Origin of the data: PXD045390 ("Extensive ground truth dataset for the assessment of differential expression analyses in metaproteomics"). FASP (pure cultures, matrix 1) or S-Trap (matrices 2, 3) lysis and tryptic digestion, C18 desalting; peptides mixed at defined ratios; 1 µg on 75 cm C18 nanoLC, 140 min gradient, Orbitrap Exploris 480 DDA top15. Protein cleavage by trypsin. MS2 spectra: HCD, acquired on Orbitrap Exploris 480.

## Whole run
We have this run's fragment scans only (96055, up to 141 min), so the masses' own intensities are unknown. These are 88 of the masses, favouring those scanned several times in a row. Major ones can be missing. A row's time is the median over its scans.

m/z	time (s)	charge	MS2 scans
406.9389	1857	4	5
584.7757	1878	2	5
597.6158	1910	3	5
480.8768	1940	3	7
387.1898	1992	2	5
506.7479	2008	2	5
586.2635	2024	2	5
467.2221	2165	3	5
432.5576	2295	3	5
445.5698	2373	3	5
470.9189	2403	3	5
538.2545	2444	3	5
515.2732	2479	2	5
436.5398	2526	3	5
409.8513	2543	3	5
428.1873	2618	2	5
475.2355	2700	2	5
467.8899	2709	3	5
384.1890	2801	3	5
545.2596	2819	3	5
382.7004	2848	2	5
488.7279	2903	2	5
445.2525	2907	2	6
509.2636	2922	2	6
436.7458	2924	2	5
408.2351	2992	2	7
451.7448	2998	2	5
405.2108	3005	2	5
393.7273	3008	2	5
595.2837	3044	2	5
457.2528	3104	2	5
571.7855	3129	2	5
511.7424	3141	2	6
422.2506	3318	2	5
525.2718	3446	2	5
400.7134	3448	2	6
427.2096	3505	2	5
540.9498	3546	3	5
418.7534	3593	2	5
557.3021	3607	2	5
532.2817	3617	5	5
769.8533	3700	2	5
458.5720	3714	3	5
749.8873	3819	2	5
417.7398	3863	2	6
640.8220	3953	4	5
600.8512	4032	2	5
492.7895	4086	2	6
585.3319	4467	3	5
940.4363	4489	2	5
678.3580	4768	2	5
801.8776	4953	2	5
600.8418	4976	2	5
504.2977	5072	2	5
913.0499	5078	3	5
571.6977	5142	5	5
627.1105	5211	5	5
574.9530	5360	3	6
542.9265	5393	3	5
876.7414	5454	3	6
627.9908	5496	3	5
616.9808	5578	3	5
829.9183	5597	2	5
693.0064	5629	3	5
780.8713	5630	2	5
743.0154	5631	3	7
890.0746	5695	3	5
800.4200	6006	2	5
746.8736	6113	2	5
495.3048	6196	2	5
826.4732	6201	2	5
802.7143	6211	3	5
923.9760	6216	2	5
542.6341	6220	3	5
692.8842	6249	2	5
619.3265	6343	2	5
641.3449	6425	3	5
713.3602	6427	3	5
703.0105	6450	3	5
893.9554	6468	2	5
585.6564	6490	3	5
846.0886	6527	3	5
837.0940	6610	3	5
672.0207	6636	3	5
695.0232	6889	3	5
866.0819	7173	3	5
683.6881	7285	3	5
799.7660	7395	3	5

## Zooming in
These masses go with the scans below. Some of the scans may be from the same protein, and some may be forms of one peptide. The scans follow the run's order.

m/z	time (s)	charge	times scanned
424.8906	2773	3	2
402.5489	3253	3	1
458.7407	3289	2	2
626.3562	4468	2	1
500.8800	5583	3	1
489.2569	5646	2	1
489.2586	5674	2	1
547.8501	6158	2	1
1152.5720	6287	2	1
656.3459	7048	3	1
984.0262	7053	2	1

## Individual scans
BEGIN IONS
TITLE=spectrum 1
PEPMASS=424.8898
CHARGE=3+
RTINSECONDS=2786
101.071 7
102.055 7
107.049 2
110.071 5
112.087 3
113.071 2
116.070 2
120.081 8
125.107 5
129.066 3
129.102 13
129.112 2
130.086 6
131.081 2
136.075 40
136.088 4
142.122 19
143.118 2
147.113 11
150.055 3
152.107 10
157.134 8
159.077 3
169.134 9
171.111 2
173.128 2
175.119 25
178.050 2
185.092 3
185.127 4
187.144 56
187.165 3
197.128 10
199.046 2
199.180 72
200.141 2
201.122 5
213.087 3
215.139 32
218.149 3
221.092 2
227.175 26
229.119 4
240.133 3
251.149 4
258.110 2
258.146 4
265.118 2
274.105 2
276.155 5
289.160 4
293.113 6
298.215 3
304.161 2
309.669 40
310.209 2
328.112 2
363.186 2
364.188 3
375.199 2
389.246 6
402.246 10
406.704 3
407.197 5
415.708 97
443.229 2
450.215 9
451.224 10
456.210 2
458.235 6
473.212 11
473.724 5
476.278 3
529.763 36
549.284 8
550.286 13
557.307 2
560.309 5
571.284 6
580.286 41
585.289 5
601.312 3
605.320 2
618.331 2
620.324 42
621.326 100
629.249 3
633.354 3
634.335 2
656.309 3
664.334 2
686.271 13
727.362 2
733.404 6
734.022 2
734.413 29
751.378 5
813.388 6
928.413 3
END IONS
What each peak is: [(175.12, "y1"), (304.16, "y2"), (375.20, "y3"), (618.33, "y5"), (309.67, "y5 2+"), (415.71, "y7 2+"), (529.76, "y9 2+"), (580.29, "y10 2+"), (215.14, "b2"), (813.39, "y7-NH3"), (406.70, "y7-H2O 2+"), (407.20, "y7-NH3 2+"), (928.41, "y8-NH3"), (571.28, "y10-H2O 2+"), (197.13, "b2-H2O"), (310.21, "b3-H2O"), (187.14, "a2"), (328.11, "int DPD"), (102.06, "immonium E"), (112.09, "immonium R-NH3"), (129.11, "immonium R")]
Suggested sequence: LTIDPDSRAER (0.98)
From: Tellurite resistance TerB family protein (RL4161, Q1MBN3, Rhizobium johnstonii)
Another precursor seems to contribute: LLAVSSEK, charge 2, m/z 423.75; its peaks: y1 147.11, b2 227.18, y2 276.16, y3 363.19, y5 549.28, y6 620.32, y7 733.40

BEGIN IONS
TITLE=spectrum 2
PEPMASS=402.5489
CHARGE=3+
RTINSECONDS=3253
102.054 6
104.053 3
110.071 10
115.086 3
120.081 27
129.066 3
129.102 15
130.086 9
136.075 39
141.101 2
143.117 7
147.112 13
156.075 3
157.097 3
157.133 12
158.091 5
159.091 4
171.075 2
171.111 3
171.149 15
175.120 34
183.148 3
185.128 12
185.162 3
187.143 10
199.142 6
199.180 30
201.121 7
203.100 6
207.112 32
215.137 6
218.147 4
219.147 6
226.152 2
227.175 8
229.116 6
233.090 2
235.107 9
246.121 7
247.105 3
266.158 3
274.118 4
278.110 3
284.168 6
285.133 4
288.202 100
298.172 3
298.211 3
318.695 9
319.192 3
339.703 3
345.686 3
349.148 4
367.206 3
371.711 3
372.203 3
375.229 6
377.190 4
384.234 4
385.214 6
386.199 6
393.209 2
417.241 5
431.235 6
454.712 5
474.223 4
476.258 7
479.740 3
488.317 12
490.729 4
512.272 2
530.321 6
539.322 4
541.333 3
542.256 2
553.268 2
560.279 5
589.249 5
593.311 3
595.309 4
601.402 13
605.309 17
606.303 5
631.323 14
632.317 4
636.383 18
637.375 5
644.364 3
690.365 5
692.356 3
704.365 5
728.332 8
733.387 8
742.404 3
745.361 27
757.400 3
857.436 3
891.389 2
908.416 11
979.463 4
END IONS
What each peak is: [(147.11, "y1"), (284.17, "y2"), (431.24, "y3"), (560.28, "y4"), (631.32, "y5"), (745.36, "y6"), (908.42, "y7"), (454.71, "y7 2+"), (979.46, "y8"), (227.18, "b2"), (298.21, "b3"), (129.10, "y1-H2O"), (130.09, "y1-NH3"), (266.16, "y2-H2O"), (728.33, "y6-NH3"), (891.39, "y7-NH3"), (757.40, "b7-H2O"), (199.18, "a2"), (349.15, "int AYN"), (102.05, "immonium E"), (110.07, "immonium H"), (120.08, "immonium F"), (136.08, "immonium Y")]
Suggested sequence: IIAYNAEFHK (0.99)
From: Cyclase (pRL120135, Q1M4X0, Rhizobium johnstonii)

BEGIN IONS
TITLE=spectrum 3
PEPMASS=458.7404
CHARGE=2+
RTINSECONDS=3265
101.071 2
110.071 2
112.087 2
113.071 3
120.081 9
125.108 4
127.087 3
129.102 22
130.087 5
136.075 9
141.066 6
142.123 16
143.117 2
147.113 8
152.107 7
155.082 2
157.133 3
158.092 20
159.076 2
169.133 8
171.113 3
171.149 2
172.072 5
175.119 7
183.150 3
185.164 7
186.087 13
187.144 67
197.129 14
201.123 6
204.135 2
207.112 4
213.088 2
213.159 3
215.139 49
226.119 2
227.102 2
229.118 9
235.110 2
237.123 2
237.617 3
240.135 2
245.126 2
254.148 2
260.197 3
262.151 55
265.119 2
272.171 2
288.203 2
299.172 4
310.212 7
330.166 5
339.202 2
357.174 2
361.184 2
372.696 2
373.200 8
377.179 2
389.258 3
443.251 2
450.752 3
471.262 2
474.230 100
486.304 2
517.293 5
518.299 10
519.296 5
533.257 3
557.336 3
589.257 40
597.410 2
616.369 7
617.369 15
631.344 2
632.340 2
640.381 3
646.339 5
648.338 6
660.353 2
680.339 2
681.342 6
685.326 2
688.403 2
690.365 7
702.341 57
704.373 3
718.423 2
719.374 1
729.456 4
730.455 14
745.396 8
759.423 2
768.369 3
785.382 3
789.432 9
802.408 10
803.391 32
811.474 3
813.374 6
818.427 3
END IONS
Against scan 1, the neutral mass is about 356.18 Da lighter. The peaks in common include scan 1's b2 and y1. Moved by the same mass, divided by the ion's charge: that scan's y5 to 262.15 (y2 here), y7 2+ to 237.62 (y4 2+ here).
What each peak is: [(175.12, "y1"), (262.15, "y2"), (377.18, "y3"), (474.23, "y4"), (237.62, "y4 2+"), (589.26, "y5"), (702.34, "y6"), (803.39, "y7"), (215.14, "b2"), (443.25, "b4"), (158.09, "y1-NH3"), (245.13, "y2-NH3"), (785.38, "y7-H2O"), (197.13, "b2-H2O"), (310.21, "b3-H2O"), (187.14, "a2"), (201.12, "int ID-CO"), (213.09, "int DP"), (229.12, "int ID"), (330.17, "int TID"), (112.09, "immonium R-NH3")]
Suggested sequence: LTIDPDSR (0.99)
From: Tellurite resistance TerB family protein (RL4161, Q1MBN3, Rhizobium johnstonii)

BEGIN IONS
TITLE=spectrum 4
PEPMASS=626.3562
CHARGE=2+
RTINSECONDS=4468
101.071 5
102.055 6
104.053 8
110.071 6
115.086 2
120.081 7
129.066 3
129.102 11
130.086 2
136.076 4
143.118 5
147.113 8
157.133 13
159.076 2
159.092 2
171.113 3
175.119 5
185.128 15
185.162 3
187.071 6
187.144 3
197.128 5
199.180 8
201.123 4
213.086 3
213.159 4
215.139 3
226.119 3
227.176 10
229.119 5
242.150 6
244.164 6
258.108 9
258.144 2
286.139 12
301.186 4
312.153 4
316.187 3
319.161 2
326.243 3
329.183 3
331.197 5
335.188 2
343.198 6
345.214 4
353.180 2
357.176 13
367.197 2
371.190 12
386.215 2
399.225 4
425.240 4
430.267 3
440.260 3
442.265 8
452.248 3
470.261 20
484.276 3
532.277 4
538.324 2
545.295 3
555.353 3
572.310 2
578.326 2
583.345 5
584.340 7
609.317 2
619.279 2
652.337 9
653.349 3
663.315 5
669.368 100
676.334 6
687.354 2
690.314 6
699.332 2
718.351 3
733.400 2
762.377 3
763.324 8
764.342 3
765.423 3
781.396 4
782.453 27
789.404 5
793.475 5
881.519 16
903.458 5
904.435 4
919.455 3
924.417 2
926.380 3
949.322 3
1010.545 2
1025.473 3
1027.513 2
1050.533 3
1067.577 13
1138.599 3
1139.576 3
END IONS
What each peak is: no assignments
Suggested sequence: no peptide assigned
Seems to contain ions of: DSM(+15.99)NLMDVSPK, charge 2, m/z 626.78; its peaks: y1 147.11, y2 244.16, y3 331.20, y4 430.27, y5 545.30, y6 676.33, y8 903.46

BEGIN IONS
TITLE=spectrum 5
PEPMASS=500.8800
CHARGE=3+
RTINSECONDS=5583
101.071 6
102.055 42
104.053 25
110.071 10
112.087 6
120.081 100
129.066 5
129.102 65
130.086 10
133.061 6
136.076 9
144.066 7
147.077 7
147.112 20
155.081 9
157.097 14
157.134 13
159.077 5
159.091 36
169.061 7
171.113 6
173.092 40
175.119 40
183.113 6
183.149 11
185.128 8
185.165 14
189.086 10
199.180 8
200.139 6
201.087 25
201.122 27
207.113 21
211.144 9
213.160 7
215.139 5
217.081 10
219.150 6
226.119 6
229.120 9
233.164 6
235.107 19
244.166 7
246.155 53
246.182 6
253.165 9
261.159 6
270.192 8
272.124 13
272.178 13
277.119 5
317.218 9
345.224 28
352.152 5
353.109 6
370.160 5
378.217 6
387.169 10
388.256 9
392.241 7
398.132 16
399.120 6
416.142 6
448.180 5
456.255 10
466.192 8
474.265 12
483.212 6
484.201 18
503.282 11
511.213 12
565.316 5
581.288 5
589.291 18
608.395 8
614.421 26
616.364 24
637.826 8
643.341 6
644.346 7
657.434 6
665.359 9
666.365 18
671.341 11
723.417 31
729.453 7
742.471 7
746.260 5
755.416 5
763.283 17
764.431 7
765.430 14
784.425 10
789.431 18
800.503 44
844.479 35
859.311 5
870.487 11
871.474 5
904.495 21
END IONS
What each peak is: no assignments
Suggested sequence: no peptide assigned

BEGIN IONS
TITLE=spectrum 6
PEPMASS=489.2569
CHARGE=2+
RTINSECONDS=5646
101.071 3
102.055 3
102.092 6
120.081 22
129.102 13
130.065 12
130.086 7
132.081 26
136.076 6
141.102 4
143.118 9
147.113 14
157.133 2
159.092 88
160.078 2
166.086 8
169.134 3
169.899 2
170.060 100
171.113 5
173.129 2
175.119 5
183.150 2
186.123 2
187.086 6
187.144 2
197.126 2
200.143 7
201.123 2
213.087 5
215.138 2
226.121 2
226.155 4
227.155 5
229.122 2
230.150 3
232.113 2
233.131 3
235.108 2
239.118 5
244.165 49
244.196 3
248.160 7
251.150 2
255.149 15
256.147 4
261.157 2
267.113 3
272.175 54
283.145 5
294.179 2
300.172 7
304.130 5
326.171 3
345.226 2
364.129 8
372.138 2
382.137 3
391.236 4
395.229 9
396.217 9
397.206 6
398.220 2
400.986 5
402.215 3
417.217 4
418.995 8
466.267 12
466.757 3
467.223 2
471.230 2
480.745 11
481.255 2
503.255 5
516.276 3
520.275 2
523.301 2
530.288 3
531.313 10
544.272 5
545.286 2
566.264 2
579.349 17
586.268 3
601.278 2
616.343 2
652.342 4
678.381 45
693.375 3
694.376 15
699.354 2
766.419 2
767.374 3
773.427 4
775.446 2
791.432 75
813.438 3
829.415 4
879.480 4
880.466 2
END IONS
What each peak is: [(147.11, "y1"), (248.16, "y2"), (395.23, "y3"), (466.27, "y4"), (579.35, "y5"), (694.38, "y6"), (791.43, "y7"), (396.22, "y7 2+"), (129.10, "y1-H2O"), (130.09, "y1-NH3"), (230.15, "y2-H2O"), (256.15, "a2"), (480.75, "precursor-NH3 2+"), (326.17, "int PDI"), (397.21, "int PDIA"), (120.08, "immonium F"), (159.09, "immonium W")]
Suggested sequence: WPDIAFTK (0.99)
From: Cyclase (pRL120135, Q1M4X0, Rhizobium johnstonii)

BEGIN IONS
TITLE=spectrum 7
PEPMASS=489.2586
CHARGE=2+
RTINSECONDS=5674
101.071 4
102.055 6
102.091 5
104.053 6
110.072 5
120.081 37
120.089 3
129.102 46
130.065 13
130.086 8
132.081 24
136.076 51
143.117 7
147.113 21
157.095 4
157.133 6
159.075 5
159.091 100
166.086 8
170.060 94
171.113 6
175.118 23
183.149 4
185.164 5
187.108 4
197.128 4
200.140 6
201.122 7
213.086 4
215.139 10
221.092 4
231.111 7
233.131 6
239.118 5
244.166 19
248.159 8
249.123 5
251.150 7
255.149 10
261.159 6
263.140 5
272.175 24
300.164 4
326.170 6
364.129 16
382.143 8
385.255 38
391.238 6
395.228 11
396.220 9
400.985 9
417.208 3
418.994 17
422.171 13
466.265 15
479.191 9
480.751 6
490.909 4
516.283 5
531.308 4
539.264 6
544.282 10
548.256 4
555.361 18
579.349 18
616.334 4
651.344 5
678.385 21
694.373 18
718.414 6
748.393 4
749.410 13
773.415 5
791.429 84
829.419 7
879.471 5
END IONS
Same precursor as scan 6 and at about the same time. Recurring here: scan 6's y1, y2, y3, y4, y5, y6, y7 and y7 2+.
What each peak is: [(147.11, "y1"), (248.16, "y2"), (395.23, "y3"), (466.27, "y4"), (579.35, "y5"), (694.37, "y6"), (791.43, "y7"), (396.22, "y7 2+"), (129.10, "y1-H2O"), (130.09, "y1-NH3"), (773.42, "y7-H2O"), (480.75, "precursor-NH3 2+"), (326.17, "int PDI"), (120.08, "immonium F"), (159.09, "immonium W")]
Suggested sequence: WPDIAFTK (0.99)
From: Cyclase (pRL120135, Q1M4X0, Rhizobium johnstonii)

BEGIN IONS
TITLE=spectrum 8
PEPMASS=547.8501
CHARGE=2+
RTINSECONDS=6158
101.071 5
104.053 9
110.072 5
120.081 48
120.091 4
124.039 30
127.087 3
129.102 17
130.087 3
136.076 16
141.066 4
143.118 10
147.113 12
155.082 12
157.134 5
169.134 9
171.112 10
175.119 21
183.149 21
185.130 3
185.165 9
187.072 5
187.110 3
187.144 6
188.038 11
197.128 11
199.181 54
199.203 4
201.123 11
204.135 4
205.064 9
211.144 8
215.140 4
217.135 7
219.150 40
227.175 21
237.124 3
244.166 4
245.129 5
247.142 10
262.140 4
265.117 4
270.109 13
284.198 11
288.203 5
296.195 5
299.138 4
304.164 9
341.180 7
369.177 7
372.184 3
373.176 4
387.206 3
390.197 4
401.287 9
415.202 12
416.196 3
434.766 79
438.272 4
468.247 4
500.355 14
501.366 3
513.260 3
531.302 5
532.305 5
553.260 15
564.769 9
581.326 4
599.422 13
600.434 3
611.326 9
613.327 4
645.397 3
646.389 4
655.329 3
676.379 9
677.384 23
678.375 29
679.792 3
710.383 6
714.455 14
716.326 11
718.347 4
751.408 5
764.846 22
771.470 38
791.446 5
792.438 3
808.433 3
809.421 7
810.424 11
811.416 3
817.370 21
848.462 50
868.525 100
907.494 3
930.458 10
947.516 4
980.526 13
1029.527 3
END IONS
What each peak is: [(175.12, "y1"), (288.20, "y2"), (401.29, "y3"), (500.36, "y4"), (599.42, "y5"), (714.46, "y6"), (771.47, "y7"), (868.53, "y8"), (434.77, "y8 2+"), (227.18, "b2"), (199.18, "a2"), (270.11, "int PGD"), (369.18, "int PGDV"), (468.25, "int PGDVV"), (581.33, "int PGDVVL")]
Suggested sequence: ILPGDVVLLR (0.99)
From: Cyclase (pRL120135, Q1M4X0, Rhizobium johnstonii)
Another precursor seems to contribute: GM(+15.99)PIPVVITYYQDK, charge 3, m/z 547.28; its peaks: y1 147.11, b2 205.06, y2 262.14, y3 390.20, b4 415.20, y4 553.26, b6 611.33, y5 716.33, y6 817.37, y7 930.46, y8 1029.53

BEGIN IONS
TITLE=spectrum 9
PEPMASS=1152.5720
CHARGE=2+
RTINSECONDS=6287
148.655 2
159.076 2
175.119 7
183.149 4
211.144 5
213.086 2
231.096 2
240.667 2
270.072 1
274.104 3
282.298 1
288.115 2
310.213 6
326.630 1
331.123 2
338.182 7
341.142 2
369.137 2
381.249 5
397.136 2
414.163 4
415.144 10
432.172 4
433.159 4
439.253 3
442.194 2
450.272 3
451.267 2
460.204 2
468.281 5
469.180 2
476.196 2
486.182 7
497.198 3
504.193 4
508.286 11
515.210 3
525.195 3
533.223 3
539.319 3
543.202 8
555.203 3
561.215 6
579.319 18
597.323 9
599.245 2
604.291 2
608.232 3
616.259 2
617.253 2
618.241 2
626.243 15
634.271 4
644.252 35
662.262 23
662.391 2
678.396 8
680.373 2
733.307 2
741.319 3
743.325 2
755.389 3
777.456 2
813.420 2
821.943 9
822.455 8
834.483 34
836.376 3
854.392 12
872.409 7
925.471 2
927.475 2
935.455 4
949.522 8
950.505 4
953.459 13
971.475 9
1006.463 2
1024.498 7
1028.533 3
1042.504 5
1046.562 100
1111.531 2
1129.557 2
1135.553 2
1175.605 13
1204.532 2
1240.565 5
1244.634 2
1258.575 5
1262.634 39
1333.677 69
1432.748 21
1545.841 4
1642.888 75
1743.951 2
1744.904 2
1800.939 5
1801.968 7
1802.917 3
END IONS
What each peak is: no assignments
Suggested sequence: unidentified

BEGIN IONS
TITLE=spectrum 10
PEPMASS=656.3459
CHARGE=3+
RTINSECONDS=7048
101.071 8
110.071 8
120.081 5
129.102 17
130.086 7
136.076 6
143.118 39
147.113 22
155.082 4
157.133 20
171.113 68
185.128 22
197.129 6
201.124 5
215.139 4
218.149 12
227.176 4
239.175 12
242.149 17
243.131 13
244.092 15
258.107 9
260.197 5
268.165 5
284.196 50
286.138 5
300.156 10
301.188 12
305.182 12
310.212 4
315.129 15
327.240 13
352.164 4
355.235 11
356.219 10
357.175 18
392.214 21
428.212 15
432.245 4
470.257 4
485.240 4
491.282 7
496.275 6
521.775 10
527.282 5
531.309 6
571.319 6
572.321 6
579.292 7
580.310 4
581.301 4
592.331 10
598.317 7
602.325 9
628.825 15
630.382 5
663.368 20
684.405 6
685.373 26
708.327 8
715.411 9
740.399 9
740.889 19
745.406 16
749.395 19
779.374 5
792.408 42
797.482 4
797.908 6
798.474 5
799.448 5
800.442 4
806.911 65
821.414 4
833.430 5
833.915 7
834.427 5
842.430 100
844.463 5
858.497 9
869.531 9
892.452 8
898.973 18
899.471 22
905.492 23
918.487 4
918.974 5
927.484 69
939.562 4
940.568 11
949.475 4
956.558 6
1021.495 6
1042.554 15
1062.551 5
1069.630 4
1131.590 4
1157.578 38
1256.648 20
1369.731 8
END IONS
What each peak is: [(147.11, "y1"), (218.15, "y2"), (305.18, "y3"), (392.21, "y4"), (491.28, "y5"), (592.33, "y6"), (663.37, "y7"), (792.41, "y8"), (905.49, "y9"), (1042.55, "y10"), (521.78, "y10 2+"), (1157.58, "y11"), (579.29, "y11 2+"), (1256.65, "y12"), (628.83, "y12 2+"), (1369.73, "y13"), (685.37, "y13 2+"), (749.40, "y14 2+"), (806.91, "y15 2+"), (842.43, "y16 2+"), (898.97, "y17 2+"), (927.48, "y18 2+"), (171.11, "b2"), (284.20, "b3"), (355.24, "b4"), (470.26, "b5"), (598.32, "b6"), (1062.55, "b10"), (129.10, "y1-H2O"), (130.09, "y1-NH3"), (201.12, "y2-NH3"), (740.40, "y14-H2O 2+"), (740.89, "y14-NH3 2+"), (797.91, "y15-H2O 2+"), (833.43, "y16-H2O 2+"), (833.92, "y16-NH3 2+"), (918.49, "y18-H2O 2+"), (918.97, "y18-NH3 2+"), (580.31, "b6-H2O"), (143.12, "a2"), (327.24, "a4"), (157.13, "int LA-CO"), (185.13, "int LA"), (215.14, "int IE-CO"), (242.15, "int QL"), (243.13, "int IE"), (244.09, "int DQ"), (300.16, "int LAD"), (315.13, "int ADQ"), (352.16, "int VDH"), (357.18, "int DQL"), (428.21, "int LADQ"), (101.07, "immonium Q"), (110.07, "immonium H"), (899.47, "y17 2+ isotope")]
Suggested sequence: LGLADQLVDHIEATVSSAK (0.90)
From: Tellurite resistance TerB family protein (RL4161, Q1MBN3, Rhizobium johnstonii)
Another precursor seems to contribute: VDTAYSAMDSAIDVVGDIK, charge 3, m/z 657.32; its peaks: y2 260.20, y4 432.25, y5 531.31, y6 630.38, y7 745.41, y8 858.50, y11 1131.59

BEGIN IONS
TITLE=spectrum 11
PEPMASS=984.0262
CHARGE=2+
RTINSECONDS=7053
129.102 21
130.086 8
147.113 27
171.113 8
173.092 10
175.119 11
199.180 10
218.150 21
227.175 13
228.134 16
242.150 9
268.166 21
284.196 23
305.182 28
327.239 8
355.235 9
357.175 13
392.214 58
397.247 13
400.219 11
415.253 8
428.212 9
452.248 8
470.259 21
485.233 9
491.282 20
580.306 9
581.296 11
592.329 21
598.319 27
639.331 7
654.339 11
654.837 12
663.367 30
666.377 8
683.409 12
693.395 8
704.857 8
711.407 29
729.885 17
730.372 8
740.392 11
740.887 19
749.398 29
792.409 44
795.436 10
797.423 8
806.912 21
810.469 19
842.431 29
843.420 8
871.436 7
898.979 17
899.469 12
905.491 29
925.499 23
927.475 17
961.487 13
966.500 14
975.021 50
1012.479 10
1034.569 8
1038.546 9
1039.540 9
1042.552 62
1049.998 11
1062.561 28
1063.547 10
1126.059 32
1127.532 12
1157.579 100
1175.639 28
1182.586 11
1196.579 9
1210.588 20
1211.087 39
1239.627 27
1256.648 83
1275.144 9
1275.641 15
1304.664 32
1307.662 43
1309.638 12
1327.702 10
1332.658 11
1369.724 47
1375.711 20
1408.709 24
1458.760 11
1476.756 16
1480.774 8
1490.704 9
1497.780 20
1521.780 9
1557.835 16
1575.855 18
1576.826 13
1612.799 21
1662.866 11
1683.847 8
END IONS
Same neutral mass as scan 10, at another charge and at about the same time. Recurring here: scan 10's y11, y12, y13, y14 2+, y15 2+, y16 2+, y17 2+ and y18 2+.
What each peak is: [(147.11, "y1"), (218.15, "y2"), (305.18, "y3"), (392.21, "y4"), (491.28, "y5"), (592.33, "y6"), (663.37, "y7"), (792.41, "y8"), (905.49, "y9"), (1042.55, "y10"), (1157.58, "y11"), (1256.65, "y12"), (1369.72, "y13"), (1497.78, "y14"), (749.40, "y14 2+"), (1612.80, "y15"), (806.91, "y15 2+"), (1683.85, "y16"), (842.43, "y16 2+"), (898.98, "y17 2+"), (927.48, "y18 2+"), (171.11, "b2"), (284.20, "b3"), (355.24, "b4"), (470.26, "b5"), (598.32, "b6"), (711.41, "b7"), (810.47, "b8"), (925.50, "b9"), (1062.56, "b10"), (1175.64, "b11"), (1375.71, "b13"), (1476.76, "b14"), (1662.87, "b16"), (129.10, "y1-H2O"), (130.09, "y1-NH3"), (1239.63, "y12-NH3"), (1480.77, "y14-NH3"), (740.39, "y14-H2O 2+"), (740.89, "y14-NH3 2+"), (452.25, "b5-H2O"), (580.31, "b6-H2O"), (581.30, "b6-NH3"), (693.40, "b7-H2O"), (1458.76, "b14-H2O"), (729.89, "b14-H2O 2+"), (730.37, "b14-NH3 2+"), (1557.84, "b15-H2O"), (327.24, "a4"), (683.41, "a7"), (975.02, "precursor-H2O 2+"), (173.09, "int AT"), (242.15, "int QL"), (357.18, "int DQL"), (428.21, "int LADQ")]
Suggested sequence: LGLADQLVDHIEATVSSAK (0.99)
From: Tellurite resistance TerB family protein (RL4161, Q1MBN3, Rhizobium johnstonii)

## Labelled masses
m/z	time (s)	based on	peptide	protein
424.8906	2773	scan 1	LTIDPDSRAER	Tellurite resistance TerB family protein (Q1MBN3)
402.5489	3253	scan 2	IIAYNAEFHK	Cyclase (Q1M4X0)
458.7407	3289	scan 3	LTIDPDSR	Tellurite resistance TerB family protein (Q1MBN3)
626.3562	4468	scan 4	no label	-
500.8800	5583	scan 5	no label	-
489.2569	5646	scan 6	WPDIAFTK	Cyclase (Q1M4X0)
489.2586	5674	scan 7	WPDIAFTK	Cyclase (Q1M4X0)
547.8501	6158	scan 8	ILPGDVVLLR	Cyclase (Q1M4X0)
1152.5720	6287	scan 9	no label	-
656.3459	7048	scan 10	LGLADQLVDHIEATVSSAK	Tellurite resistance TerB family protein (Q1MBN3)
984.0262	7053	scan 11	LGLADQLVDHIEATVSSAK	Tellurite resistance TerB family protein (Q1MBN3)

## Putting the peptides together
- Scans 1, 3, 10 and 11: 3 peptides of Tellurite resistance TerB family protein (RL4161, Q1MBN3, Rhizobium johnstonii). These scans cover residues 196-206 and 216-234 of its 239 residues.
- Scans 2, 6, 7 and 8: 3 peptides of Cyclase (pRL120135, Q1M4X0, Rhizobium johnstonii). These scans cover residues 13-22, 201-210 and 217-224 of its 320 residues.